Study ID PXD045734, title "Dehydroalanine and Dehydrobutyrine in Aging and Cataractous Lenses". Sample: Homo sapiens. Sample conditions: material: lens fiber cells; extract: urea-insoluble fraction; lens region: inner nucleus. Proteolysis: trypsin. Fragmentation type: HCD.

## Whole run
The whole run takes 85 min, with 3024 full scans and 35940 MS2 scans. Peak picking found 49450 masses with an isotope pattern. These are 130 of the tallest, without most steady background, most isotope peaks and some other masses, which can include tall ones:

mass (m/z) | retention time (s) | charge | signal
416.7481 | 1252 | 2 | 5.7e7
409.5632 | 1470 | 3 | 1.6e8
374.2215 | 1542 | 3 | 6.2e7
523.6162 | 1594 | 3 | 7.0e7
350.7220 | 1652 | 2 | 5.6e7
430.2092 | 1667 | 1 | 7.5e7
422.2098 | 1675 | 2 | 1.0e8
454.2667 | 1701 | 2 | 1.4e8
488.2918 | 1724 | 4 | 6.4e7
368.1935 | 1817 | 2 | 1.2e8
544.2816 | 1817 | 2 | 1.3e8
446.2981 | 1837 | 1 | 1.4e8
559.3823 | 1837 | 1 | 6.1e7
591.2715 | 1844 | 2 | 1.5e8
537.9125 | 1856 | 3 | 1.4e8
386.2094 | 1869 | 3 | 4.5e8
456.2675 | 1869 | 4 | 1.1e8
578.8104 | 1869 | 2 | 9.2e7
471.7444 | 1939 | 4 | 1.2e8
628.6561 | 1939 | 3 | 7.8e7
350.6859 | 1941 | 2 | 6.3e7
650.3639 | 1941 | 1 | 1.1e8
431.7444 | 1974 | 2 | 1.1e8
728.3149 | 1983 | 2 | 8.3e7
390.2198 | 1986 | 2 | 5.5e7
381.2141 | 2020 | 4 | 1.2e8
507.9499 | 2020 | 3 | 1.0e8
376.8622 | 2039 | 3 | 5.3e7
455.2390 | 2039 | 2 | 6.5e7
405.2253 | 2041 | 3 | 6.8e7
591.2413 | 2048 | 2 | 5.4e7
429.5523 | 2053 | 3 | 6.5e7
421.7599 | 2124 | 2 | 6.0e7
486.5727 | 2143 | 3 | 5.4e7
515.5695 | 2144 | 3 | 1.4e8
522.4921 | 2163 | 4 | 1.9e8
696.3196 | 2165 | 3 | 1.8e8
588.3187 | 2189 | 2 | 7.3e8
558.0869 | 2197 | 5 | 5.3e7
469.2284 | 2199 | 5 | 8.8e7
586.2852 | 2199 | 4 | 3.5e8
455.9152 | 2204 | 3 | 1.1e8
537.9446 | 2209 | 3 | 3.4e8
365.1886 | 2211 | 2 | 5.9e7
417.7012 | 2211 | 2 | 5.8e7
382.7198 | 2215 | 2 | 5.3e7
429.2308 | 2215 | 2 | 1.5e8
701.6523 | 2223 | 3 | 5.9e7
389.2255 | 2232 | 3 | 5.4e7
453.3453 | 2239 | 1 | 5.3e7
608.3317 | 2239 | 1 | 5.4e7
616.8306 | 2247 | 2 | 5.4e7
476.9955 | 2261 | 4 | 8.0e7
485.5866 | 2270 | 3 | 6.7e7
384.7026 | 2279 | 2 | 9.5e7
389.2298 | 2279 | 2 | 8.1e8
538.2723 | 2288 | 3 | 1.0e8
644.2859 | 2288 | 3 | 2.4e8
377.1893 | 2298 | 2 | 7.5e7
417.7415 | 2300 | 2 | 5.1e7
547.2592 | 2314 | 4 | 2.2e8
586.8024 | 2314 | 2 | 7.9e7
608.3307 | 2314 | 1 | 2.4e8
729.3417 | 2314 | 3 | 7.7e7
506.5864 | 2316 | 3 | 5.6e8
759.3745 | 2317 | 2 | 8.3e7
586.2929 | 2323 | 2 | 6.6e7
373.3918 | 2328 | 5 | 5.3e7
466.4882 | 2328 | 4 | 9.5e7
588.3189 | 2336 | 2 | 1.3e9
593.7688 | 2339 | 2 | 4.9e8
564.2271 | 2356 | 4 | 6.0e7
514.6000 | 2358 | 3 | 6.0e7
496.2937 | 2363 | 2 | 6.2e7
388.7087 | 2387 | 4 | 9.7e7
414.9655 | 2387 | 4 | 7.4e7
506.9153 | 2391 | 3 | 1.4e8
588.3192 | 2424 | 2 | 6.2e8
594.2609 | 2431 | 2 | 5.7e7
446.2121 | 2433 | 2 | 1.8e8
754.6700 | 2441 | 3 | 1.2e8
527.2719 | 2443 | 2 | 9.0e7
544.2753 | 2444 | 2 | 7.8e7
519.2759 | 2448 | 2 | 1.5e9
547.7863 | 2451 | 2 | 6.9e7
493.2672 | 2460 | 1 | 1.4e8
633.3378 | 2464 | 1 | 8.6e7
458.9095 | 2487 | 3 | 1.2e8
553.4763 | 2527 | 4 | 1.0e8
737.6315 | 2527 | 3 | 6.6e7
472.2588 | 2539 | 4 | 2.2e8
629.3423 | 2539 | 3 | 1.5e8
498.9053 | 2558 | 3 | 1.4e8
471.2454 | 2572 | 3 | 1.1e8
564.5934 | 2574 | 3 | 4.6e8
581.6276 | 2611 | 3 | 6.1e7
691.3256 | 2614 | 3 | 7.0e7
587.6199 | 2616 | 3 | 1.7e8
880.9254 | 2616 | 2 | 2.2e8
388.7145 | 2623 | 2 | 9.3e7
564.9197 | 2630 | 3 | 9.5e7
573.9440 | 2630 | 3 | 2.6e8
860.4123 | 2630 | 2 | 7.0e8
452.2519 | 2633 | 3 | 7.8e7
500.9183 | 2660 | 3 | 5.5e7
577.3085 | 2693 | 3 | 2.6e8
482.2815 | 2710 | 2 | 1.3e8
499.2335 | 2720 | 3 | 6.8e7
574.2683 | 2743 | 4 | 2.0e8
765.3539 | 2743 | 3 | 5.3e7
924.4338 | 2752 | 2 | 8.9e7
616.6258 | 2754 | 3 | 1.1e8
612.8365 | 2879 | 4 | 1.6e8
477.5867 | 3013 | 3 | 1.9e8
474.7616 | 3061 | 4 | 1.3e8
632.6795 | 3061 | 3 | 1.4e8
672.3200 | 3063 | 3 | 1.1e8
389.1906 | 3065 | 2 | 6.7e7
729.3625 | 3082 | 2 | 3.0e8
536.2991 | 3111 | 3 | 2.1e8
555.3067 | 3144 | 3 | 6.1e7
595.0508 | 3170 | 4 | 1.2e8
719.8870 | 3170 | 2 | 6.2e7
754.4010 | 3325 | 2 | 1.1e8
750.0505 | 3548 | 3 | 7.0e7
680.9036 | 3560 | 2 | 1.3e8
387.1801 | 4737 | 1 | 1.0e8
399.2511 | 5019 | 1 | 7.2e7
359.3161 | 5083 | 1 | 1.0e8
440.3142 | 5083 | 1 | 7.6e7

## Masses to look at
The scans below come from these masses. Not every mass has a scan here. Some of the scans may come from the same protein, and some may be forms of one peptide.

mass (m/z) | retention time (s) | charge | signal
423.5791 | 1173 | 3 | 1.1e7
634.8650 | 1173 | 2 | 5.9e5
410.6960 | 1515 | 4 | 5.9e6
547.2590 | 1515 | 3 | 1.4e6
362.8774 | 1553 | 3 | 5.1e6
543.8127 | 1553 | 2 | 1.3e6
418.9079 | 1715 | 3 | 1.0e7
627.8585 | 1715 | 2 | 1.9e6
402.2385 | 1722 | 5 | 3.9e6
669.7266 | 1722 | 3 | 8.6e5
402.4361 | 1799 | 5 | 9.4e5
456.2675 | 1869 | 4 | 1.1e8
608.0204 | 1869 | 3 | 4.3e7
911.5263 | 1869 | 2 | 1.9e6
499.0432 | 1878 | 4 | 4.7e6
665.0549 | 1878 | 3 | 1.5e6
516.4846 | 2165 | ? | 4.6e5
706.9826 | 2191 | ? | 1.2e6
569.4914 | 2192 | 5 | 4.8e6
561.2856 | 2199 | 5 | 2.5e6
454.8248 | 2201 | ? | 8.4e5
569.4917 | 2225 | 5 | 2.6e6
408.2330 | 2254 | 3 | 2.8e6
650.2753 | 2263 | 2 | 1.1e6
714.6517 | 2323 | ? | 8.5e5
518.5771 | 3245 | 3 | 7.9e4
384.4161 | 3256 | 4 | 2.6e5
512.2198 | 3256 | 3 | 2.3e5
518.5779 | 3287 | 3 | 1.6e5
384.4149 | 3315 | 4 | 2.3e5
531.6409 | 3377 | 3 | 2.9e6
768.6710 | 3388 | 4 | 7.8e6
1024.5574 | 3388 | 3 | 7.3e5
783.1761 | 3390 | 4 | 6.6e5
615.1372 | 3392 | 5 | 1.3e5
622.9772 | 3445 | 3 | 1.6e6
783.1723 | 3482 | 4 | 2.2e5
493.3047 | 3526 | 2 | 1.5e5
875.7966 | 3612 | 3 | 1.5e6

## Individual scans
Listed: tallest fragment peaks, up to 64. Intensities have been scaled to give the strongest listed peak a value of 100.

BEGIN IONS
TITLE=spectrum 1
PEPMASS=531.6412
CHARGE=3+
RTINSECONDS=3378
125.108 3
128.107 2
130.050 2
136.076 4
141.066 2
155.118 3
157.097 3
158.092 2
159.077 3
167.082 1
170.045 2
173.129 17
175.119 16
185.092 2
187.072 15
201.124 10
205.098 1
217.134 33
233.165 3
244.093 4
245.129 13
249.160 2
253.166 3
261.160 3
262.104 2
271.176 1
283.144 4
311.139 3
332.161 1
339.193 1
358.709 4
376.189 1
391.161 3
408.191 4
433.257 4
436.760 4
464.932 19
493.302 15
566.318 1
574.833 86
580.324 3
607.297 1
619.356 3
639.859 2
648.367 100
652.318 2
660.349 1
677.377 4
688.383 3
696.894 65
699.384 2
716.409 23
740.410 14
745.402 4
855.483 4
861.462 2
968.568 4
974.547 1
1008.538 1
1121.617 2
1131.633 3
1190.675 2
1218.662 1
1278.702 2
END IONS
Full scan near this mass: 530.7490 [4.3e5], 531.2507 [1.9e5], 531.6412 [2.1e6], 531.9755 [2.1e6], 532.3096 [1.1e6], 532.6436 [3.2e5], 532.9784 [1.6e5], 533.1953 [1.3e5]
Sequence: LSPFYLRPPSFLR
Estimated probability: 99%
Could also be: nothing close
Marked peaks: 136.076: imm(Y) | 157.097: int(SP-CO) | 158.092: y1-NH3 | 167.082: int(SP-H2O) | 173.129: a2 | 175.119: y1 | 185.092: int(SP) | 201.124: b2 | 217.134: int(PF-CO) | 233.165: int(FL-CO) | 245.129: int(PF) | 261.160: int(FL) | 271.176: y2-NH3 | 283.144: int(FY-CO) | 311.139: int(FY) | 332.161: int(SPF) | 358.709: y6++ | 408.191: int(PFY) | 433.257: int(YLR) | 436.760: y7++ | 464.932: y11+++ | 493.302: y8++ | 566.318: y9-NH3++ | 574.833: y9++ | 580.324: int(FYLR) | 619.356: y5 | 639.859: y10-NH3++ | 648.367: y10++ | 677.377: int(PFYLR) | 688.383: y11-NH3++ | 696.894: y11++ | 699.384: y6-NH3 | 716.409: y6 | 740.410: y12++ | 855.483: y7-NH3 | 968.568: y8-NH3 | 974.547: b8 | 1131.633: y9-NH3 | 1278.702: y10-NH3

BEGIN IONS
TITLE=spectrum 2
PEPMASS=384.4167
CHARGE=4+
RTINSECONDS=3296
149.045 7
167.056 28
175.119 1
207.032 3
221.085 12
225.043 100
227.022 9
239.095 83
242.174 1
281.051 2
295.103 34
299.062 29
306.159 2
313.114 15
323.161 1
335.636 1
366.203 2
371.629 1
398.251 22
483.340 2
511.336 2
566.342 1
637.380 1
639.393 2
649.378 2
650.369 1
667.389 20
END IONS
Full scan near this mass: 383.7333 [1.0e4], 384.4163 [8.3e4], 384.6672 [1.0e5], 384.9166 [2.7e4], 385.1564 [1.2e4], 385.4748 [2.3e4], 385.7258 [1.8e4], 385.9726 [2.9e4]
Sequence: none found

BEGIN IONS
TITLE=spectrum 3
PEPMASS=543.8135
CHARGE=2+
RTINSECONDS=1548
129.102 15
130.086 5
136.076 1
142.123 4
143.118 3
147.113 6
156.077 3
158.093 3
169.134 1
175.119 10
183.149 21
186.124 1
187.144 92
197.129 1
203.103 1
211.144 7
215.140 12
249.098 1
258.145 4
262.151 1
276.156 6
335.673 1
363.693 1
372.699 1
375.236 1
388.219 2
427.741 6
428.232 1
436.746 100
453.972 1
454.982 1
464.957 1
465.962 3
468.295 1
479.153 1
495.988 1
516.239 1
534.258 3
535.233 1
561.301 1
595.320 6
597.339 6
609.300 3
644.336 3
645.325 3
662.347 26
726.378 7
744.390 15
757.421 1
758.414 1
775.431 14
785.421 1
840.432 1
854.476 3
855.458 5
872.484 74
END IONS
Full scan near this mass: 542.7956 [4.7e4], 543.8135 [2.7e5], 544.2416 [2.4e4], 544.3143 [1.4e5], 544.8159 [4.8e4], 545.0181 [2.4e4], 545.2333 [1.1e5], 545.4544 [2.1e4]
Sequence: TIPITREEK
Estimated probability: 99%
Could also be: nothing close
Marked peaks: 129.102: y1-H2O | 130.086: y1-NH3 | 147.113: y1 | 183.149: int(IP-CO) | 187.144: a2 | 197.129: b2-H2O | 211.144: int(IP) | 215.140: b2 | 258.145: y2-H2O | 276.156: y2 | 388.219: y6++ | 427.741: y7-H2O++ | 428.232: y7-NH3++ | 436.746: y7++ | 468.295: int(PITR) | 516.239: int(TREE) | 561.301: y4 | 597.339: int(PITRE) | 644.336: y5-H2O | 645.325: y5-NH3 | 662.347: y5 | 726.378: int(PITREE) | 757.421: y6-H2O | 775.431: y6 | 854.476: y7-H2O | 855.458: y7-NH3 | 872.484: y7

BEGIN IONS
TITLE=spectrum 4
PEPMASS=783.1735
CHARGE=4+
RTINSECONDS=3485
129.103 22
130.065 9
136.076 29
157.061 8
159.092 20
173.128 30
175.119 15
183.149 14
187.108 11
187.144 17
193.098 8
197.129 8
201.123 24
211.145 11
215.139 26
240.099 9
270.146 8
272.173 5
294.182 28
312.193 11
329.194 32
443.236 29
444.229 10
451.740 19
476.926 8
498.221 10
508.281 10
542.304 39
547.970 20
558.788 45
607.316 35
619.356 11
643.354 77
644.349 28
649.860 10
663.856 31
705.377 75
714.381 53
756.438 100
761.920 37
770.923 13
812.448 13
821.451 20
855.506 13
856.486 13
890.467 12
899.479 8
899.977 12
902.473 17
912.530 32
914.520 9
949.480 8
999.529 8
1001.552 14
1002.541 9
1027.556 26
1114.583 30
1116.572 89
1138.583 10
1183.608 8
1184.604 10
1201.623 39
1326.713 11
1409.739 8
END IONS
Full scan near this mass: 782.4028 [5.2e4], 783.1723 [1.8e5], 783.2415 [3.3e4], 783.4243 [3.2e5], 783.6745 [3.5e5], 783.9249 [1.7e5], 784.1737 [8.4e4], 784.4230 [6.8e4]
Sequence: K[Carboxymethyl]YRIPADVDPLTITSSLSSDGVLTVNGPR
Estimated probability: 70%
Could also be: nothing close
Marked peaks: 136.076: imm(Y) | 173.128: int(SL-CO) | 175.119: y1 | 183.149: int(IP-CO) | 187.144: int(LT-CO) | 197.129: int(LT-H2O) | 201.123: int(SL) | 211.145: int(IP) | 215.139: int(LT) | 272.173: y2 | 294.182: int(PLT-H2O) | 312.193: int(PLT) | 329.194: y3 | 443.236: y4 | 451.740: b7++ | 498.221: int(PADVD) | 542.304: y5 | 547.970: b14+++ | 558.788: b9++ | 607.316: b10++ | 619.356: b4 | 643.354: y6 | 663.856: b11++ | 705.377: b12-H2O++ | 714.381: b12++ | 756.438: y7 | 761.920: b13-H2O++ | 770.923: b13++ | 812.448: b14-H2O++ | 821.451: b14++ | 855.506: y8 | 899.479: b16-H2O++ | 899.977: b16-H2O++ isotope | 902.473: b7 | 912.530: y9 | 999.529: b18-H2O++ | 1001.552: b8 | 1027.556: y10 | 1114.583: y11 | 1116.572: b9 | 1183.608: y12-H2O | 1184.604: y12-NH3 | 1201.623: y12 | 1326.713: b11 | 1409.739: b12-H2O

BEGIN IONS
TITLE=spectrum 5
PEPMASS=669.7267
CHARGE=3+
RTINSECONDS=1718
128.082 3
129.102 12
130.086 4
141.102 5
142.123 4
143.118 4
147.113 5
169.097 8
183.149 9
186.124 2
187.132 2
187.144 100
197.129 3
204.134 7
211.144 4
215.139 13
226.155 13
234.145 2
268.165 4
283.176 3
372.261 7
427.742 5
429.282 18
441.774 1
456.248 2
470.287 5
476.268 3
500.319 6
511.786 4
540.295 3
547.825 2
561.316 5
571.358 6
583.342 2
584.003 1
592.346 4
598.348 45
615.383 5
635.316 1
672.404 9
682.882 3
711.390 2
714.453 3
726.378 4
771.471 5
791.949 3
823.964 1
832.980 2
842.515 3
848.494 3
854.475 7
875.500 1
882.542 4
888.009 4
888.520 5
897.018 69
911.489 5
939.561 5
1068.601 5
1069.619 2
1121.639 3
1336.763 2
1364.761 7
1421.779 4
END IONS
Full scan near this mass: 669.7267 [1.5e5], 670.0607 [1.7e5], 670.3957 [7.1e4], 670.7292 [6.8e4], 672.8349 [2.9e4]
Compared with scan 3, this peptide measures about 920.55 Da heavier. The peaks in common include scan 3's b2 and y1. Moved by the same mass, divided by the ion's charge: scan 3's y6++ to 848.494 (y15++ here), y7++ to 897.018 (y16++ here).
Sequence: TIPITREEKPAVTAAPK[Carbamidomethyl]K
Estimated probability: 70%
Could also be: nothing close
Marked peaks: 129.102: y1-H2O | 130.086: y1-NH3 | 141.102: int(PA-CO) | 147.113: y1 | 169.097: int(PA) | 183.149: int(IP-CO) | 187.144: a2 | 197.129: b2-H2O | 211.144: int(IP) | 215.139: b2 | 226.155: int(KP) | 268.165: int(PAV) | 283.176: int(PK[Carbamidomethyl]) | 429.282: y3 | 470.287: y9++ | 500.319: y4 | 571.358: y5 | 598.348: y16+++ | 672.404: y6 | 726.378: int(PITREE) | 771.471: y7 | 791.949: y14++ | 842.515: y8 | 848.494: y15++ | 888.009: y16-H2O++ | 897.018: y16++ | 939.561: y9 | 1068.601: b9

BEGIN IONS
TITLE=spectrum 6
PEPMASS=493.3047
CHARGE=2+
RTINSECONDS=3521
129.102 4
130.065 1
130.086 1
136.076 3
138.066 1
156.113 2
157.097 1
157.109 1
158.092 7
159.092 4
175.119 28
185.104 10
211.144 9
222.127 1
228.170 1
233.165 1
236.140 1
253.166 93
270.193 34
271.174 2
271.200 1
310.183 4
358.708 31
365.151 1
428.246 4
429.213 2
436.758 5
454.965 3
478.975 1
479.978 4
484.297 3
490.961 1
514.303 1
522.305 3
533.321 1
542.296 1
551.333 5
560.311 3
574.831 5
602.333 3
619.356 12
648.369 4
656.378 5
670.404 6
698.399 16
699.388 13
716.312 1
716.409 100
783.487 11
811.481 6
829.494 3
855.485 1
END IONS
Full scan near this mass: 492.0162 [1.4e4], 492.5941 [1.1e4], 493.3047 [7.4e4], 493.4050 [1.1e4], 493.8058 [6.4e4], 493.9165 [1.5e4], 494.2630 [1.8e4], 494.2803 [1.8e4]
Compared with scan 1, the neutral mass is about 607.31 Da lighter. Shared peaks include scan 1's y1, y5, y6, y6++ and y7++.
Sequence: LRPPSFLR
Estimated probability: 99%
Could also be: nothing close
Marked peaks: 157.109: y1-H2O | 158.092: y1-NH3 | 175.119: y1 | 253.166: b2-NH3 | 270.193: b2 | 271.174: y2-NH3 | 310.183: y5++ | 358.708: y6++ | 428.246: y7-NH3++ | 429.213: int(PPSF) | 436.758: y7++ | 484.297: precursor-H2O++ | 522.305: y4 | 533.321: b5-H2O | 542.296: int(PPSFL) | 551.333: b5 | 602.333: y5-NH3 | 619.356: y5 | 670.404: a6 | 698.399: b6 | 699.388: y6-NH3 | 716.409: y6 | 783.487: a7 | 811.481: b7 | 855.485: y7-NH3

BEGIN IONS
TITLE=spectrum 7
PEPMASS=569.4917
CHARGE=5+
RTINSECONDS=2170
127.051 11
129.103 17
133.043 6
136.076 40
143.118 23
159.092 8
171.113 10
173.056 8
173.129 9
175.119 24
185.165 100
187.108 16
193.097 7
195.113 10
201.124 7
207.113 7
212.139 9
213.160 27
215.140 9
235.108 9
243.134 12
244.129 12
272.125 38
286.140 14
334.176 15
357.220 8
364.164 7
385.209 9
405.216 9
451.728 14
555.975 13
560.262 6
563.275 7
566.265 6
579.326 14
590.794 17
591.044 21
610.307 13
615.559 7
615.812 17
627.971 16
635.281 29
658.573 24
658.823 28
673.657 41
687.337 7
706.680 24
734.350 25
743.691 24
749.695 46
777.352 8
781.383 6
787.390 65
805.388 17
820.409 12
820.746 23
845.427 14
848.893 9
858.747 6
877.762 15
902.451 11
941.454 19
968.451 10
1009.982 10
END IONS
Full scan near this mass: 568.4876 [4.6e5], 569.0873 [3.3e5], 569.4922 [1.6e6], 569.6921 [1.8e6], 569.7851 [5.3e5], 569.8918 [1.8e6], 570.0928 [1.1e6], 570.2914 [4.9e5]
Sequence: VLGDVIEVHGKH[Carbamidomethyl]EERQDEHGFISR
Estimated probability: 30%
Could also be: VLGDVIEVHGKHEERQDEH[Carbamidomethyl]GFISR [25%]; VLGDVIEVHGKHE[Carbamidomethyl]ERQDEHGFISR [5%]; VLGDVIEVHGKHEERQDE[Carbamidomethyl]HGFISR [5%]
Positional isomers that this scan does not fully resolve.
Marked peaks, taking the likeliest candidate: 143.118: int(LG-CO) | 171.113: int(LG) | 173.056: int(GD) | 173.129: int(IS-CO) | 175.119: y1 | 185.165: a2 | 201.124: int(IS) | 213.160: b2 | 215.140: int(IE-CO) | 243.134: int(IE) | 272.125: int(GDV) | 286.140: int(LGD) | 385.209: b4 | 405.216: int(GFIS) | 566.265: y13+++ | 579.326: y5 | 627.971: y15+++ | 673.657: y16+++ | 687.337: y11++ | 706.680: y17+++ | 749.695: y18+++ | 787.390: y19+++ | 820.409: y20+++ | 820.746: y20+++ isotope | 845.427: y7 | 848.893: y13++ | 858.747: y21+++ | 877.762: y22+++ | 941.454: y15++ | 1009.982: y16++

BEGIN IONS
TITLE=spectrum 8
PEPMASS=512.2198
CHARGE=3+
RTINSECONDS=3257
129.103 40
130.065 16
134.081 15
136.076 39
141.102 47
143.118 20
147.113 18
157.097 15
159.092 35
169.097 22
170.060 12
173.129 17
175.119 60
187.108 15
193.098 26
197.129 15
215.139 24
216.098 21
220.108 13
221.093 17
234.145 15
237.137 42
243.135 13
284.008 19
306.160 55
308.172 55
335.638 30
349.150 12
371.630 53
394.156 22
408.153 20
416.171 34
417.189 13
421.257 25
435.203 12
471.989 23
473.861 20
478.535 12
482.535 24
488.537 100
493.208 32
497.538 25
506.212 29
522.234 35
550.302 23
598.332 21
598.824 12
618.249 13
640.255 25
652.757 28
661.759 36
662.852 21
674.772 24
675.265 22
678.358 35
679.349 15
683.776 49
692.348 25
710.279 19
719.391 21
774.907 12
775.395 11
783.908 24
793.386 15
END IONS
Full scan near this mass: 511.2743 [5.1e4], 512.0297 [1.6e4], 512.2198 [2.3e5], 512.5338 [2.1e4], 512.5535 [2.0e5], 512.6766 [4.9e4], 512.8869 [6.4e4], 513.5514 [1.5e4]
Sequence: APSWFDTGLSEMR + a potassium ion in place of a proton (+37.956 Da) (site open)
Estimated probability: 90%
Could also be: nothing close
Marked peaks: 141.102: a2 | 159.092: imm(W) | 169.097: b2 | 175.119: y1 | 306.160: y2 | 417.189: y3-H2O | 435.203: y3 | 488.537: y12+++ | 506.212: precursor-H2O+++ | 522.234: y4 | 640.255: y10++ | 674.772: y11-H2O++ | 675.265: y11-NH3++ | 683.776: y11++ | 692.348: y6 | 793.386: y7

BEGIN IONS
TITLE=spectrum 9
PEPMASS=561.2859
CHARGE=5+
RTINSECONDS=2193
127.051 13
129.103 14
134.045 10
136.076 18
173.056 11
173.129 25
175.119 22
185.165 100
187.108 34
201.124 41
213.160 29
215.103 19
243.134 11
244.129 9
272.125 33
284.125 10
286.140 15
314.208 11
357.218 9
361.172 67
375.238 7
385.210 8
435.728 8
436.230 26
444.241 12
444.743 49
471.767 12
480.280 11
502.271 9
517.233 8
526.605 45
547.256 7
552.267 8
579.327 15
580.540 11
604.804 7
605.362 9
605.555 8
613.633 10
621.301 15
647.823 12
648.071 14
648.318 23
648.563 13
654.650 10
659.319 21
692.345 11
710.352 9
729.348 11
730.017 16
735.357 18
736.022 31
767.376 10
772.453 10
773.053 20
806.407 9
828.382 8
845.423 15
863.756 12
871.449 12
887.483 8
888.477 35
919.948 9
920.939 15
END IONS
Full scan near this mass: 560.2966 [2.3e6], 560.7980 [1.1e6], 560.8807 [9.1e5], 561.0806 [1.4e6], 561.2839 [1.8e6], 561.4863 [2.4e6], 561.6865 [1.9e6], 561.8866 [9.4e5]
Sequence: VLGDVIEVHGKH[Oxidation]EERQDEHGFISR
Estimated probability: 30%
Could also be: VLGDVIEVHGKHEERQDEH[Oxidation]GFISR [5%]
Positional isomers that this scan does not fully resolve.
Marked peaks, taking the likeliest candidate: 175.119: y1 | 185.165: a2 | 213.160: b2 | 272.125: int(GDV) | 286.140: int(LGD) | 375.238: y3 | 385.210: b4 | 579.327: y5 | 736.022: y18+++ | 828.382: y13++ | 845.423: y7 | 920.939: y15++

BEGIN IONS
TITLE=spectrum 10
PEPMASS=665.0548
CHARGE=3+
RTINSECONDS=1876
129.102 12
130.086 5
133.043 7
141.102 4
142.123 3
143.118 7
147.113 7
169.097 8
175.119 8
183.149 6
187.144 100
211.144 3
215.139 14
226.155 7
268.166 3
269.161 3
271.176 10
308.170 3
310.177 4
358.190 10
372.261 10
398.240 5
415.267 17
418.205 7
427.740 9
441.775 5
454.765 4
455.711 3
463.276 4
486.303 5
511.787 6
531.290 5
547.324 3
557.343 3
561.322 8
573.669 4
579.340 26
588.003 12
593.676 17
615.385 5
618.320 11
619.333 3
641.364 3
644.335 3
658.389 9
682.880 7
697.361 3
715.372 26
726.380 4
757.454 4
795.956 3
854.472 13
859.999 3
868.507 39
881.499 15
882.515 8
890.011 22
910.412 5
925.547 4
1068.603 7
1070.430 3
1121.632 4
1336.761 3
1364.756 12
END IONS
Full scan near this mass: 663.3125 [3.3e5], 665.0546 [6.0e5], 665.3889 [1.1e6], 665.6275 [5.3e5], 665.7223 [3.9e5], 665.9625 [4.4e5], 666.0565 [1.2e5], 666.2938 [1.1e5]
Sequence: TIPITREEKPAVTAAPK[Carbamyl]K
Estimated probability: 40%
Could also be: nothing close
Marked peaks: 129.102: y1-H2O | 130.086: y1-NH3 | 147.113: y1 | 187.144: a2 | 215.139: b2 | 268.166: int(PAV) | 398.240: y3-NH3 | 415.267: y3 | 454.765: y9-NH3++ | 463.276: y9++ | 486.303: y4 | 557.343: y5 | 561.322: y15+++ | 593.676: y16+++ | 641.364: y6-NH3 | 658.389: y6 | 726.380: int(PITREE) | 757.454: y7 | 881.499: y16-NH3++ | 890.011: y16++ | 925.547: y9 | 1068.603: b9

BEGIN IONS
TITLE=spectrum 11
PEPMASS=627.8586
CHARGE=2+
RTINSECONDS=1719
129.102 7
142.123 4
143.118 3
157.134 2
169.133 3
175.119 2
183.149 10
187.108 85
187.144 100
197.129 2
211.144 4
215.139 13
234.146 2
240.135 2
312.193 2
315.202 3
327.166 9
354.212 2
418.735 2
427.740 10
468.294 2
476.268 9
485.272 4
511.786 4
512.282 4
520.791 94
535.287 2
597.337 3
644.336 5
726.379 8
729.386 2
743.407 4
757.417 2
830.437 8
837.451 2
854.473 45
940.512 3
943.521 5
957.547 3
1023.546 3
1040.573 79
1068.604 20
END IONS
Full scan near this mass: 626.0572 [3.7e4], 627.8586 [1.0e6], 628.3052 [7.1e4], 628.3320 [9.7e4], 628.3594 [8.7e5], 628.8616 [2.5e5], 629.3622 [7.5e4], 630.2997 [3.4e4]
Against scan 3, this peptide measures about 168.09 Da heavier. Shared peaks include that scan's b2. Shifted by that mass: scan 3's y1 to 315.202 (y3 here), y4 to 729.386 (y6 here), y5 to 830.437 (y7 here), y6 to 943.521 (y8 here), y7 to 1040.573 (y9 here).
Sequence: TIPITREEKPA
Estimated probability: 99%
Could also be: nothing close
Marked peaks: 183.149: int(IP-CO) | 187.108: y2 | 187.144: a2 | 197.129: b2-H2O | 211.144: int(IP) | 215.139: b2 | 312.193: b3 | 315.202: y3 | 468.294: int(PITR) | 511.786: y9-H2O++ | 512.282: y9-NH3++ | 520.791: y9++ | 597.337: int(PITRE) | 726.379: int(PITREE) | 729.386: y6 | 830.437: y7 | 940.512: b8 | 943.521: y8 | 1023.546: y9-NH3 | 1040.573: y9 | 1068.604: b9

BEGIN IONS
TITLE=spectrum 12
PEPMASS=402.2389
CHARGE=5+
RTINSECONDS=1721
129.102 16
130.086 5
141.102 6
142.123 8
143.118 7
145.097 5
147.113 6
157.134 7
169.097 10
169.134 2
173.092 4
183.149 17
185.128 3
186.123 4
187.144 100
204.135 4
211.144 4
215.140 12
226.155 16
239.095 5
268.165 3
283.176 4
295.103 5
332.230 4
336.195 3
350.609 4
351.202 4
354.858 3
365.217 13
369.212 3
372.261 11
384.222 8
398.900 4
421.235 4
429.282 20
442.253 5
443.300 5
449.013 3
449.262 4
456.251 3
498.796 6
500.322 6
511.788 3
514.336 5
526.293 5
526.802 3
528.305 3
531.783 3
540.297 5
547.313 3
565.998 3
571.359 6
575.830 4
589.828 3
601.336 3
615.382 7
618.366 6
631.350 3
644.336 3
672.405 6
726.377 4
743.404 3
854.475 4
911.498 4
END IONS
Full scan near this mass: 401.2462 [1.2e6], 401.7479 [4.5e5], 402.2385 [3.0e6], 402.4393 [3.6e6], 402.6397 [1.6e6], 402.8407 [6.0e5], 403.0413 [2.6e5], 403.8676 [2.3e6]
Sequence: TIPITREEKPAVTAAPK[Carbamidomethyl]K
Estimated probability: 60%
Could also be: [Carbamidomethyl]-TIPITREEKPAVTAAPKK [5%]
Positional isomers that this scan does not fully resolve.
Marked peaks, taking the likeliest candidate: 129.102: y1-H2O | 130.086: y1-NH3 | 147.113: y1 | 187.144: a2 | 215.140: b2 | 268.165: int(PAV) | 332.230: y2 | 369.212: int(PAVT) | 429.282: y3 | 500.322: y4 | 526.293: b9-NH3++ | 528.305: y14+++ | 565.998: y15+++ | 571.359: y5 | 672.405: y6 | 726.377: int(PITREE)

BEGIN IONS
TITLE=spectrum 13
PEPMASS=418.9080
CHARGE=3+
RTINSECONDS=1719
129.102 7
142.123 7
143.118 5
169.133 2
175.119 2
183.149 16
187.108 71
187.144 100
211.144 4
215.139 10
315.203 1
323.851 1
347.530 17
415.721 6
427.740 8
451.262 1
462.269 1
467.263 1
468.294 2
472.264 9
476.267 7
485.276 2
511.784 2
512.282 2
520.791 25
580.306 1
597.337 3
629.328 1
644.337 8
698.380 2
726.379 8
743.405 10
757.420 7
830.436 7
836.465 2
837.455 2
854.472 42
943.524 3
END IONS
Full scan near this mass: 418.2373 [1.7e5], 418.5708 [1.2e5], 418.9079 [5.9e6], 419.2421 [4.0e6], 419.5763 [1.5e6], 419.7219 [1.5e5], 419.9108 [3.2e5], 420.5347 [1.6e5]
Same neutral mass as scan 11, at another charge and at about the same time. Recurring here: scan 11's b2, y2, y3, y7, y8 and y9++.
Sequence: TIPITREEKPA
Estimated probability: 99%
Could also be: nothing close
Marked peaks: 183.149: int(IP-CO) | 187.108: y2 | 187.144: a2 | 211.144: int(IP) | 215.139: b2 | 315.203: y3 | 347.530: y9+++ | 415.721: y7++ | 468.294: int(PITR) | 472.264: y8++ | 511.784: y9-H2O++ | 512.282: y9-NH3++ | 520.791: y9++ | 597.337: int(PITRE) | 726.379: int(PITREE) | 830.436: y7 | 943.524: y8

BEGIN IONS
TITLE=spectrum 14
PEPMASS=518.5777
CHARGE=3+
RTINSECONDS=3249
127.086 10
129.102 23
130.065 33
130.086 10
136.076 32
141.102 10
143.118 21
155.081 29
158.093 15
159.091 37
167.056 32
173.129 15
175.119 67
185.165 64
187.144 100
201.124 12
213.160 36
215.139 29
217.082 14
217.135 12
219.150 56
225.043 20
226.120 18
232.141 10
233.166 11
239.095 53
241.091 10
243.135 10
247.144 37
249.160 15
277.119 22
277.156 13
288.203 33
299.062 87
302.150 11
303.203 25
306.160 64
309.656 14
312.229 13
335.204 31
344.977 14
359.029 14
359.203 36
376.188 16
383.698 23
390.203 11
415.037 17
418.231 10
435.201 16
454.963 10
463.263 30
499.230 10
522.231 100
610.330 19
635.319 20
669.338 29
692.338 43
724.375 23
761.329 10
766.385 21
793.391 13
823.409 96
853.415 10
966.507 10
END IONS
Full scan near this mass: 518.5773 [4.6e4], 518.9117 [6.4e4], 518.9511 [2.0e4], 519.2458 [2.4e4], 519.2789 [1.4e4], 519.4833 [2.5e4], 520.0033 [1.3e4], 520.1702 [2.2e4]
Against scan 8, this peptide measures about 19.07 Da heavier. The peaks in common include that scan's y1, y2, y3, y4, y6 and y7.
Sequence: [Carbamidomethyl]-APSWFDTGLSEMR
Estimated probability: 65%
Could also be: nothing close
Marked peaks: 158.093: y1-NH3 | 159.091: imm(W) | 175.119: y1 | 226.120: b2 | 306.160: y2 | 435.201: y3 | 499.230: b4 | 522.231: y4 | 635.319: y5 | 692.338: y6 | 761.329: b6 | 793.391: y7

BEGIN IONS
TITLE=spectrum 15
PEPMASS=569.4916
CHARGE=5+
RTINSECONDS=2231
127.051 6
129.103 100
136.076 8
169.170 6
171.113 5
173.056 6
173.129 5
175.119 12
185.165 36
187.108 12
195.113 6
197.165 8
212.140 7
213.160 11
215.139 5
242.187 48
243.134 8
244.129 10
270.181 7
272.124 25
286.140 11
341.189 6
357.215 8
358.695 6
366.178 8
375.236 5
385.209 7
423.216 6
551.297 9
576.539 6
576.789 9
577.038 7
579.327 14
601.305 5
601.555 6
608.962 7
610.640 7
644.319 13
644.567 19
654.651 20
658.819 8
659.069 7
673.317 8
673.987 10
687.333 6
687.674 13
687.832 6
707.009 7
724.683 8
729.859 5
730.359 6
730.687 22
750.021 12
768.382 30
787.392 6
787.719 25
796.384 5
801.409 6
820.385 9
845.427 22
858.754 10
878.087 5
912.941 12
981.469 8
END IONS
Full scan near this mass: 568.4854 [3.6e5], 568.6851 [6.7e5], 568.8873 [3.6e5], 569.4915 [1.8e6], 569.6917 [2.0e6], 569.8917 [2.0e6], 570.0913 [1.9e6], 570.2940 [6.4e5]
Sequence: VLGDVIE[Carbamidomethyl]VHGKHEERQDEHGFISR
Estimated probability: 30%
Could also be: VLGDVIEVH[Carbamidomethyl]GKHEERQDEHGFISR [20%]; VLGD[Carbamidomethyl]VIEVHGKHEERQDEHGFISR [10%]; VLGDVIEVHGK[Carbamidomethyl]HEERQDEHGFISR [5%]
Positional isomers that this scan does not fully resolve.
Marked peaks, taking the likeliest candidate: 175.119: y1 | 185.165: a2 | 213.160: b2 | 242.187: a3 | 270.181: b3 | 272.124: int(GDV) | 286.140: int(LGD) | 357.215: a4 | 358.695: y6++ | 375.236: y3 | 385.209: b4 | 423.216: y7++ | 579.327: y5 | 608.962: y15+++ | 654.651: y16+++ | 687.333: y11++ | 687.674: y17+++ | 687.832: y11++ isotope | 787.392: y19+++ | 820.385: y13++ | 845.427: y7 | 858.754: y21+++ | 912.941: y15++ | 981.469: y16++

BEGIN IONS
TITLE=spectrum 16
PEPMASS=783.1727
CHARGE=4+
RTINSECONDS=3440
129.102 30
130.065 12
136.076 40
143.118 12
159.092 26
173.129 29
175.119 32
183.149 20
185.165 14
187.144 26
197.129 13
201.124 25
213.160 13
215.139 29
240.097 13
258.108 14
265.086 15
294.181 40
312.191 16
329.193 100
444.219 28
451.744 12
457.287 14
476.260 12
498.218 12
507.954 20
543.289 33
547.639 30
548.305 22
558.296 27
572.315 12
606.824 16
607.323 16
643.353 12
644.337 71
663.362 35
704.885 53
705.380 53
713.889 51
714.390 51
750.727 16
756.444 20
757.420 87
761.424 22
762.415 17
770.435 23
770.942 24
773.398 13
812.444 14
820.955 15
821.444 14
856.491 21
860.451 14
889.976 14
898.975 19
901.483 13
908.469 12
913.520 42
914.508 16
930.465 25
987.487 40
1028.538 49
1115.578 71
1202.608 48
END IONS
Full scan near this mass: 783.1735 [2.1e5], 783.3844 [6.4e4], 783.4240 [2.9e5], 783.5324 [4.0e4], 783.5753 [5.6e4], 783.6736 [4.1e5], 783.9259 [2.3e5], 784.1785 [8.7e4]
Sequence: unknown

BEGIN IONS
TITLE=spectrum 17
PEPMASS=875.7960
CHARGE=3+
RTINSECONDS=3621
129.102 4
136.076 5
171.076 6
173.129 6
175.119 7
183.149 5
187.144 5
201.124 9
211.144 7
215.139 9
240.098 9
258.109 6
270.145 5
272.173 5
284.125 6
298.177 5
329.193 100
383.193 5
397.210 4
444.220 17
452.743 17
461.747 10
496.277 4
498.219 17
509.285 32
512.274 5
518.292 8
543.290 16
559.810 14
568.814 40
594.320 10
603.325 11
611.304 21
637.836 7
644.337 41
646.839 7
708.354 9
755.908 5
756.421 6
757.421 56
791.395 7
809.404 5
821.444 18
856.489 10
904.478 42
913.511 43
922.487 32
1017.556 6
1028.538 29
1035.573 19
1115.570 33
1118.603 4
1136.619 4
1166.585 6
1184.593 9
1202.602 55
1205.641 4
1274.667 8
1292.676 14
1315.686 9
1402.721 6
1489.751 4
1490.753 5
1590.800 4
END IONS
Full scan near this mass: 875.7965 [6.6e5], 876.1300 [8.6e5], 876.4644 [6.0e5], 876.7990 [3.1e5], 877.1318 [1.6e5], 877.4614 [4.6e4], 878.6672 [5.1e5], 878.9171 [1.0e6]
Sequence: IPADVDPLTITSSLSSDGVLTVN[Deamidated]GPR
Estimated probability: 98%
Could also be: nothing close
Marked peaks: 173.129: int(SL-CO) | 175.119: y1 | 183.149: a2 | 187.144: int(LT-CO) | 201.124: int(SL) | 211.144: b2 | 215.139: int(LT) | 272.173: y2 | 284.125: int(PAD) | 329.193: y3 | 383.193: int(PADV) | 397.210: b4 | 444.220: y4 | 496.277: b5 | 498.219: int(PADVD) | 543.290: y5 | 611.304: b6 | 644.337: y6 | 708.354: b7 | 757.421: y7 | 821.444: b8 | 856.489: y8 | 904.478: b9-H2O | 913.511: y9 | 922.487: b9 | 1017.556: b10-H2O | 1028.538: y10 | 1035.573: b10 | 1115.570: y11 | 1118.603: b11-H2O | 1136.619: b11 | 1184.593: y12-H2O | 1202.602: y12 | 1205.641: b12-H2O | 1292.676: b13-H2O | 1315.686: y13 | 1402.721: y14 | 1489.751: y15 | 1490.753: y15 isotope | 1590.800: y16

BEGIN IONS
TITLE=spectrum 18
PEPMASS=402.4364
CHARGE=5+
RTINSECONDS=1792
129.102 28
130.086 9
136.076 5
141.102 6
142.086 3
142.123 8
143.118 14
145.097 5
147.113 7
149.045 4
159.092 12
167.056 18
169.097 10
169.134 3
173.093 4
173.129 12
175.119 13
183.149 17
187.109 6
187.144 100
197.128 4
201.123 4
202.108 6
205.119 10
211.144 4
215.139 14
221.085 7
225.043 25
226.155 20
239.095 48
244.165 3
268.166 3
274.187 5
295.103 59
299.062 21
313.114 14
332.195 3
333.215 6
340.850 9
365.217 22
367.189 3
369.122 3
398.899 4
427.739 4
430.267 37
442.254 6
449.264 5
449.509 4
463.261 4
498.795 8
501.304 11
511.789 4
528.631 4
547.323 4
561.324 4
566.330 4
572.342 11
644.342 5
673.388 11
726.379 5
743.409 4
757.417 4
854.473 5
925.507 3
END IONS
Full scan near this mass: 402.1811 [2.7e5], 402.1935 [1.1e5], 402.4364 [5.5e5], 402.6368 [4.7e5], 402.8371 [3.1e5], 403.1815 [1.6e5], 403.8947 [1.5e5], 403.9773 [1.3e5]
Sequence: TIPITREEKPAVTAAPK[Carboxymethyl]K
Estimated probability: 70%
Could also be: nothing close
Marked peaks: 129.102: y1-H2O | 130.086: y1-NH3 | 147.113: y1 | 187.144: a2 | 197.128: b2-H2O | 215.139: b2 | 268.166: int(PAV) | 333.215: y2 | 430.267: y3 | 501.304: y4 | 528.631: y14+++ | 566.330: y15+++ | 572.342: y5 | 673.388: y6 | 726.379: int(PITREE)

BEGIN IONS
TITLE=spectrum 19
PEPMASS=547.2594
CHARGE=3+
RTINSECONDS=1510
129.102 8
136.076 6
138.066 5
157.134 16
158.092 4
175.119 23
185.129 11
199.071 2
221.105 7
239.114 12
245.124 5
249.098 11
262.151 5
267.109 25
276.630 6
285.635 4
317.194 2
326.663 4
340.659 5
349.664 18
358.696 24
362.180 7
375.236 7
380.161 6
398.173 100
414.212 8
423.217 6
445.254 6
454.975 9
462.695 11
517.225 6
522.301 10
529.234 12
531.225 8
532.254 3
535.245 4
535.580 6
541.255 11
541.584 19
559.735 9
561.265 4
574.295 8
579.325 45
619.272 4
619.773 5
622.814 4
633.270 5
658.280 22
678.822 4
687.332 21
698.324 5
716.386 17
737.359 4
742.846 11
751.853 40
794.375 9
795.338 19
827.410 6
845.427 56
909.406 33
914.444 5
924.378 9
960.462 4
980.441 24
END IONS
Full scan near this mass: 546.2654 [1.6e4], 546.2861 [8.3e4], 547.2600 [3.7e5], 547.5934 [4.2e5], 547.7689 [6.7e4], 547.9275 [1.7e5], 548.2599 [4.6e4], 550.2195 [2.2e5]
Sequence: HEERQDEHGFISR
Estimated probability: 99%
Could also be: nothing close
Marked peaks: 158.092: y1-NH3 | 175.119: y1 | 239.114: a2 | 245.124: y2-NH3 | 249.098: b2-H2O | 262.151: y2 | 267.109: b2 | 276.630: b4++ | 340.659: b5++ | 358.696: y6++ | 375.236: y3 | 398.173: b6++ | 414.212: y7-H2O++ | 423.217: y7++ | 462.695: b7++ | 522.301: y4 | 529.234: int(ERQD) | 531.225: b8++ | 541.255: precursor-H2O+++ | 541.584: precursor-NH3+++ | 559.735: b9++ | 579.325: y5 | 622.814: y10++ | 633.270: b10++ | 678.822: y11-NH3++ | 687.332: y11++ | 716.386: y6 | 742.846: y12-H2O++ | 751.853: y12++ | 795.338: b6 | 827.410: y7-H2O | 845.427: y7 | 924.378: b7 | 960.462: y8

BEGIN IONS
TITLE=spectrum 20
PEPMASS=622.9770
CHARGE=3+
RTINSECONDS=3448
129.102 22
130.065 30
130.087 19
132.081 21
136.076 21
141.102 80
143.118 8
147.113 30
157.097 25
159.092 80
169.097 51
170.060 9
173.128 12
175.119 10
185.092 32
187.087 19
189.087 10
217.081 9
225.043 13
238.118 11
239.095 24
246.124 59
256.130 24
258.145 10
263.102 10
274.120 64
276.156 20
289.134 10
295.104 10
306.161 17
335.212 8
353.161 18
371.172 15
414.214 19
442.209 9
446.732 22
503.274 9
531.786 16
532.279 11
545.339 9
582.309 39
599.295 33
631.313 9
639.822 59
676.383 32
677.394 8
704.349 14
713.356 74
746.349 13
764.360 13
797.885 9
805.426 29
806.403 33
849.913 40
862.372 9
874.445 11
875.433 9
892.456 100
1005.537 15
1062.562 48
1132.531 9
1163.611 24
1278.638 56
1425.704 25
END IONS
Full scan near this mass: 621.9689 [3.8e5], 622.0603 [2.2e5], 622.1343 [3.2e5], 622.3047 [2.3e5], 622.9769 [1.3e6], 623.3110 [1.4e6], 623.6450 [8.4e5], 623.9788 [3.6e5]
Compared with scan 8, this peptide measures about 332.27 Da heavier. Recurring here: scan 8's b2. Shifted by that mass, divided by the ion's charge: that scan's y10++ to 806.403 (y13++ here), y11++ to 849.913 (y14++ here), y12+++ to 599.295 (y15+++ here).
Sequence: APSWFDTGLSEMRLEK
Estimated probability: 99%
Could also be: nothing close
Marked peaks: 129.102: y1-H2O | 130.087: y1-NH3 | 141.102: a2 | 147.113: y1 | 157.097: int(PS-CO) | 159.092: imm(W) | 169.097: b2 | 185.092: int(PS) | 189.087: int(DT-CO) | 217.081: int(DT) | 238.118: b3-H2O | 246.124: int(SW-CO) | 256.130: b3 | 258.145: y2-H2O | 263.102: int(FD) | 274.120: int(SW) | 276.156: y2 | 353.161: int(PSW-H2O) | 371.172: int(PSW) | 414.214: a4 | 442.209: b4 | 446.732: y7++ | 503.274: y8++ | 531.786: y9++ | 545.339: y4 | 582.309: y10++ | 599.295: y15+++ | 631.313: y11-NH3++ | 639.822: y11++ | 676.383: y5 | 704.349: y12-H2O++ | 713.356: y12++ | 797.885: y13-NH3++ | 805.426: y6 | 806.403: y13++ | 849.913: y14++ | 862.372: b8 | 874.445: y7-H2O | 875.433: y7-NH3 | 892.456: y7 | 1005.537: y8 | 1062.562: y9 | 1163.611: y10 | 1278.638: y11 | 1425.704: y12

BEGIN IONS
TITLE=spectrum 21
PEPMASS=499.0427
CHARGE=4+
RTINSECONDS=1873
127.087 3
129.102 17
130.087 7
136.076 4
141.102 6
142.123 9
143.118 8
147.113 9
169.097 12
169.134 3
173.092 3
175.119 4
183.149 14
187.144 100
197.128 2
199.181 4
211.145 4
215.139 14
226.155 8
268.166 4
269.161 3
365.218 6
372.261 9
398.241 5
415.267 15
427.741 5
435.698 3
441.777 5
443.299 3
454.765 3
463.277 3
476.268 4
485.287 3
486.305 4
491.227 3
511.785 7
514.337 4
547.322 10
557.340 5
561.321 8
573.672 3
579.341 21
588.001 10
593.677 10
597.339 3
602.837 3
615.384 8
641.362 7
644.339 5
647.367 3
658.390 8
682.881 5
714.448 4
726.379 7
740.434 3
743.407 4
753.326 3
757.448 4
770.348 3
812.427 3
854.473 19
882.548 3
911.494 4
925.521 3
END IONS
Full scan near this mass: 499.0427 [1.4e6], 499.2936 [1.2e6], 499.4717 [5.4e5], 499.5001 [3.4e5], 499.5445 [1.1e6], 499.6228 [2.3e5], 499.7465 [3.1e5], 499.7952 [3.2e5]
Sequence: unknown

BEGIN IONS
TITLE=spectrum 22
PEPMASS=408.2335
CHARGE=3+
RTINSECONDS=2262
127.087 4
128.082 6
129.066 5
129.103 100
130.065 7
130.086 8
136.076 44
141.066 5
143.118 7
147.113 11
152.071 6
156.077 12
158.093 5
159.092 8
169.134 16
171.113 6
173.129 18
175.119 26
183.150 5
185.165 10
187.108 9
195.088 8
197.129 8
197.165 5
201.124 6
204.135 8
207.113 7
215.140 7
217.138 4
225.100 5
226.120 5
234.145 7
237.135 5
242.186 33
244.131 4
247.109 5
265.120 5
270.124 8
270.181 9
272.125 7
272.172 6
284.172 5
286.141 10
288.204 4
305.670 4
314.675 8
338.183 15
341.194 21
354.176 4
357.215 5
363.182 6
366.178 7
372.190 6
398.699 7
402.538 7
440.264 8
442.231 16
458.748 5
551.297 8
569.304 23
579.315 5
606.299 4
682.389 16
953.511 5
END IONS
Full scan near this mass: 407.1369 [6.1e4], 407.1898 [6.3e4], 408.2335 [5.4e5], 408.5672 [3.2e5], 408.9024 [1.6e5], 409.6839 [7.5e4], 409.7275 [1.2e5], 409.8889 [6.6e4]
Sequence: [Carbamidomethyl]-VLGDVIEVHGK
Estimated probability: 70%
Could also be: nothing close
Marked peaks: 129.103: a1 | 130.086: y1-NH3 | 143.118: int(LG-CO) | 147.113: y1 | 171.113: int(LG) | 187.108: y2-NH3 | 195.088: int(HG) | 204.135: y2 | 237.135: int(VH) | 242.186: a2 | 270.181: b2 | 272.125: int(GDV) | 286.141: int(LGD) | 341.194: y3 | 366.178: int(EVH) | 440.264: y4 | 442.231: b4 | 551.297: y5-H2O | 569.304: y5 | 682.389: y6 | 953.511: y9

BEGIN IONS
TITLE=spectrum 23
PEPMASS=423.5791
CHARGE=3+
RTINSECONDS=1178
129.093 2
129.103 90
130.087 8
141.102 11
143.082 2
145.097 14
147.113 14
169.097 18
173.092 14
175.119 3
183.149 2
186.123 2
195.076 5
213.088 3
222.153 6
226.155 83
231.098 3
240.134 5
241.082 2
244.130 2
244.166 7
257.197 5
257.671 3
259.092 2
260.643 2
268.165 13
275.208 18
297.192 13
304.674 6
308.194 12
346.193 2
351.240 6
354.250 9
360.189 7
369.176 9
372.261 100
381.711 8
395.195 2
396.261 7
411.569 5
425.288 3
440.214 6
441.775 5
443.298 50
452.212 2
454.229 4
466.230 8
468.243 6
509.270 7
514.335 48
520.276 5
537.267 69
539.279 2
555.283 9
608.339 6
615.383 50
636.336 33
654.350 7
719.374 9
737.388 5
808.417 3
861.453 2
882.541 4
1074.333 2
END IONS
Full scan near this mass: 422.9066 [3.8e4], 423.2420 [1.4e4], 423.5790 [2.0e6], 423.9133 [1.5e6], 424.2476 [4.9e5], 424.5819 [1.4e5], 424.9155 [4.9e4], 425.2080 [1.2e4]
Sequence: EEKPAVTAAPKK
Estimated probability: 99%
Could also be: nothing close
Marked peaks: 129.103: y1-H2O | 130.087: y1-NH3 | 141.102: int(PA-CO) | 143.082: int(AA) | 145.097: int(TA-CO) | 147.113: y1 | 169.097: int(PA) | 173.092: int(TA) | 222.153: y4++ | 226.155: int(KP) | 231.098: a2 | 240.134: int(AAP) | 241.082: b2-H2O | 244.130: int(TAA) | 257.197: y2-H2O | 257.671: y5++ | 259.092: b2 | 268.165: int(PAV) | 275.208: y2 | 297.192: int(KPA) | 308.194: y6++ | 354.250: y3-H2O | 369.176: b3-H2O | 372.261: y3 | 396.261: int(KPAV) | 425.288: y4-H2O | 441.775: y9++ | 443.298: y4 | 466.230: b4-H2O | 514.335: y5 | 537.267: b5-H2O | 555.283: b5 | 615.383: y6 | 636.336: b6-H2O | 654.350: b6 | 737.388: b7-H2O | 808.417: b8-H2O | 882.541: y9

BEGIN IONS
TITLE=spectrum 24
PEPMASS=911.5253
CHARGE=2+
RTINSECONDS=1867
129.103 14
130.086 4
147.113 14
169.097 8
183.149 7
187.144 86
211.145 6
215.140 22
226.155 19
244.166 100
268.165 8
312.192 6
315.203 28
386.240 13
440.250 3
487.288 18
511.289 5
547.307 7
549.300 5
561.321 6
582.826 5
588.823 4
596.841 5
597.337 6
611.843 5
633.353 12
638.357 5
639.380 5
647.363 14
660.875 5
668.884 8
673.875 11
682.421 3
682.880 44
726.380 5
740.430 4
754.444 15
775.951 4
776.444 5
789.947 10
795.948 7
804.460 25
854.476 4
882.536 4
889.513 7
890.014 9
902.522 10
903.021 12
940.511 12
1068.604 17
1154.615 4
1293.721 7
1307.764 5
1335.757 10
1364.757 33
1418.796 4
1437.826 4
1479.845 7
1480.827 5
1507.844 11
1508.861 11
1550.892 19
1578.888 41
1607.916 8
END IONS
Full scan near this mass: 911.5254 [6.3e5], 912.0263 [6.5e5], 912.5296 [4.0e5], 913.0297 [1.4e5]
Relative to scan 11, this peptide measures about 567.33 Da heavier. The peaks in common include scan 11's b2, b3, b8 and b9. Moved by the same mass, divided by the ion's charge: scan 11's y2 to 754.444 (y8 here), y3 to 882.536 (y9 here), y9 to 1607.916 (y15 here), y9++ to 804.460 (y15++ here).
Sequence: TIPITREEKPAVTAAPK
Estimated probability: 99%
Could also be: nothing close
Marked peaks: 129.103: y1-H2O | 130.086: y1-NH3 | 147.113: y1 | 169.097: int(PA) | 183.149: int(IP-CO) | 187.144: a2 | 211.145: int(IP) | 215.140: b2 | 226.155: y2-H2O | 244.166: y2 | 268.165: int(PAV) | 312.192: b3 | 315.203: y3 | 386.240: y4 | 440.250: int(PAVTA) | 487.288: y5 | 511.289: int(PAVTAA) | 597.337: int(PITRE) | 639.380: y7-H2O | 682.421: b6 | 726.380: int(PITREE) | 754.444: y8 | 789.947: b15++ | 795.948: y15-NH3++ | 804.460: y15++ | 882.536: y9 | 902.522: precursor-H2O++ | 903.021: precursor-NH3++ | 940.511: b8 | 1068.604: b9 | 1307.764: a12 | 1335.757: b12 | 1418.796: b13-H2O | 1479.845: a14 | 1507.844: b14 | 1508.861: b14 isotope | 1550.892: a15 | 1578.888: b15 | 1607.916: y15

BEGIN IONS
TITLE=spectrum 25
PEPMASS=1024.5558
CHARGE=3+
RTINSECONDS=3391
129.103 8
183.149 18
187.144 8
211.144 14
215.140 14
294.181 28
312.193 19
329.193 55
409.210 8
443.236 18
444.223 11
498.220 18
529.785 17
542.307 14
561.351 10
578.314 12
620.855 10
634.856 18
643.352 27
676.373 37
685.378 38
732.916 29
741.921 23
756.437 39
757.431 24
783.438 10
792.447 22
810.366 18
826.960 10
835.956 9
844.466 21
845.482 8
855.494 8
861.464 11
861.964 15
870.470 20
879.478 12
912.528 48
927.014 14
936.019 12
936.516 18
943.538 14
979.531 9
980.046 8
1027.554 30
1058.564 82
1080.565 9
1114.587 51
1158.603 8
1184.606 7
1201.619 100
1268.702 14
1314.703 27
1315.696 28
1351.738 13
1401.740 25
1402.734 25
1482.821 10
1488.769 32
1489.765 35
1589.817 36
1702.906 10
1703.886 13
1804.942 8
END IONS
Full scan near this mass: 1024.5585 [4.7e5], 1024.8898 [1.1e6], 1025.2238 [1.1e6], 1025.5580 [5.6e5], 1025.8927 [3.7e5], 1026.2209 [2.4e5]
Sequence: KYRIPADVDPLTITSSLSSDGVLTVNGPR
Estimated probability: 99%
Could also be: nothing close
Marked peaks: 183.149: int(IP-CO) | 187.144: int(LT-CO) | 211.144: int(IP) | 215.140: int(LT) | 294.181: int(PLT-H2O) | 312.193: int(PLT) | 329.193: y3 | 443.236: y4 | 498.220: int(PADVD) | 529.785: b9++ | 542.307: y5 | 561.351: b4 | 578.314: b10++ | 634.856: b11++ | 643.352: y6 | 676.373: b12-H2O++ | 685.378: b12++ | 732.916: b13-H2O++ | 741.921: b13++ | 756.437: y7 | 783.438: b14-H2O++ | 792.447: b14++ | 826.960: b15-H2O++ | 835.956: b15++ | 844.466: b7 | 870.470: b16-H2O++ | 879.478: b16++ | 912.528: y9 | 927.014: b17-H2O++ | 936.019: b17++ | 936.516: b17++ isotope | 943.538: b8 | 979.531: b18++ | 1027.554: y10 | 1058.564: b9 | 1080.565: b20++ | 1114.587: y11 | 1158.603: b22++ | 1201.619: y12 | 1268.702: b11 | 1314.703: y13 | 1315.696: y13 isotope | 1351.738: b12-H2O | 1401.740: y14 | 1402.734: y14 isotope | 1482.821: b13 | 1488.769: y15 | 1489.765: y15 isotope | 1589.817: y16 | 1702.906: y17

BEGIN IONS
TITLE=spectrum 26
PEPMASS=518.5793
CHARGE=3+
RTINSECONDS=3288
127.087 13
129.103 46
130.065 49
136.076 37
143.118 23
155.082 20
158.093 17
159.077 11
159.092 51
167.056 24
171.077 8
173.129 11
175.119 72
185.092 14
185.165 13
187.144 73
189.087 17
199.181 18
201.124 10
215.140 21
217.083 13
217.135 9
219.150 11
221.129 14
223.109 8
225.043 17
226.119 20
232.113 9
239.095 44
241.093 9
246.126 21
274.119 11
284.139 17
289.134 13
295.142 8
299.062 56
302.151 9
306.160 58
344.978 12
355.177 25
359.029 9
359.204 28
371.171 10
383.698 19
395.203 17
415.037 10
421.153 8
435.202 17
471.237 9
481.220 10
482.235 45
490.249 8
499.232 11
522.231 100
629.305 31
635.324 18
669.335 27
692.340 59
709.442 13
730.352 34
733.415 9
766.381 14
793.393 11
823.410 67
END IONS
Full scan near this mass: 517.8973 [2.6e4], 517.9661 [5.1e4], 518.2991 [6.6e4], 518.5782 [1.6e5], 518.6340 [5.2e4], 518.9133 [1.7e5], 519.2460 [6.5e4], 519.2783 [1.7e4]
Against scan 8, this peptide measures about 19.08 Da heavier. The peaks in common include scan 8's y1, y2, y3, y4, y6 and y7.
Sequence: [Carbamidomethyl]-APSWFDTGLSEMR
Estimated probability: 70%
Could also be: nothing close
Marked peaks: 158.093: y1-NH3 | 159.092: imm(W) | 175.119: y1 | 226.119: b2 | 289.134: y2-NH3 | 295.142: b3-H2O | 306.160: y2 | 371.171: int(PSW) | 435.202: y3 | 471.237: a4 | 481.220: b4-H2O | 499.232: b4 | 522.231: y4 | 635.324: y5 | 692.340: y6 | 793.393: y7

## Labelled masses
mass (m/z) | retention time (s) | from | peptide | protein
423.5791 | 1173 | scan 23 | EEKPAVTAAPKK | CRYAB
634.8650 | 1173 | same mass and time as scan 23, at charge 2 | EEKPAVTAAPKK | CRYAB
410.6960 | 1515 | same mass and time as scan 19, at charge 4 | HEERQDEHGFISR | CRYAB
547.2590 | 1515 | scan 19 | HEERQDEHGFISR | CRYAB
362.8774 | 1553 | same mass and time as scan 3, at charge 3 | TIPITREEK | CRYAB
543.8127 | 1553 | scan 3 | TIPITREEK | CRYAB
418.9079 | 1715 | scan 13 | TIPITREEKPA | CRYAB
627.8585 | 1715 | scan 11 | TIPITREEKPA | CRYAB
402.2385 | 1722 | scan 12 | TIPITREEKPAVTAAPK[Carbamidomethyl]K (uncertain) | CRYAB, if the peptide is right
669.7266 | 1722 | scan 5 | TIPITREEKPAVTAAPK[Carbamidomethyl]K (uncertain) | CRYAB, if the peptide is right
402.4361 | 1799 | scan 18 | TIPITREEKPAVTAAPK[Carboxymethyl]K (uncertain) | CRYAB, if the peptide is right
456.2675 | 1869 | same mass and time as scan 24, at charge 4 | TIPITREEKPAVTAAPK | CRYAB
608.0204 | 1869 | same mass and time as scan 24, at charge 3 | TIPITREEKPAVTAAPK | CRYAB
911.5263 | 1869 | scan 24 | TIPITREEKPAVTAAPK | CRYAB
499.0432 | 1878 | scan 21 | unknown | -
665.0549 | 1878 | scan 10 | TIPITREEKPAVTAAPK[Carbamyl]K (only a guess) | CRYAB, if the peptide is right
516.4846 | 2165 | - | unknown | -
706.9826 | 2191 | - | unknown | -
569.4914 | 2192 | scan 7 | VLGDVIEVHGKH[Carbamidomethyl]EERQDEHGFISR (only a guess) | CRYAB, if the peptide is right
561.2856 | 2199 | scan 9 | VLGDVIEVHGKH[Oxidation]EERQDEHGFISR (only a guess) | CRYAB, if the peptide is right
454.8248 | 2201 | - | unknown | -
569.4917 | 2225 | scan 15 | VLGDVIE[Carbamidomethyl]VHGKHEERQDEHGFISR (only a guess) | CRYAB, if the peptide is right
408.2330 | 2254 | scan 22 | [Carbamidomethyl]-VLGDVIEVHGK (uncertain) | CRYAB, if the peptide is right
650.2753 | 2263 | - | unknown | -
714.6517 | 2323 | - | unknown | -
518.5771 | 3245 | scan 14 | [Carbamidomethyl]-APSWFDTGLSEMR (uncertain) | CRYAB, if the peptide is right
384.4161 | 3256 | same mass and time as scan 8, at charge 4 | APSWFDTGLSEMR with a potassium ion in place of a proton (+37.956 Da); the site is not settled | CRYAB
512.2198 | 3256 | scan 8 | APSWFDTGLSEMR + a potassium ion in place of a proton (+37.956 Da) (site open) | CRYAB
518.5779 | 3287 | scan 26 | [Carbamidomethyl]-APSWFDTGLSEMR (uncertain) | CRYAB, if the peptide is right
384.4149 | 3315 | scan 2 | unknown | -
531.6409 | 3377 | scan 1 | LSPFYLRPPSFLR | CRYAB
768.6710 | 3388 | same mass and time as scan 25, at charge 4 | KYRIPADVDPLTITSSLSSDGVLTVNGPR | CRYAB
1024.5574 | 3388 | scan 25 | KYRIPADVDPLTITSSLSSDGVLTVNGPR | CRYAB
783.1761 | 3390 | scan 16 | unknown | -
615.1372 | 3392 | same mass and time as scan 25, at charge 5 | KYRIPADVDPLTITSSLSSDGVLTVNGPR | CRYAB
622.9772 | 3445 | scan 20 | APSWFDTGLSEMRLEK | CRYAB
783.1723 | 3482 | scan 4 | K[Carboxymethyl]YRIPADVDPLTITSSLSSDGVLTVNGPR (uncertain) | CRYAB, if the peptide is right
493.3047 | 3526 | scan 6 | LRPPSFLR | CRYAB
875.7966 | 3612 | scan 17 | IPADVDPLTITSSLSSDGVLTVN[Deamidated]GPR | CRYAB

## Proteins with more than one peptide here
- Scans 1, 3, 6, 8, 11, 13, 17, 19, 20, 23, 24 and 25: 11 peptides of Alpha-crystallin B chain (CRYAB, P02511). These scans cover residues 44-72, 104-116, 121-149 and 158-175 of its 175 residues. Scans 4, 5, 7, 9, 10, 12, 14, 15, 18, 22 and 26 may belong here too.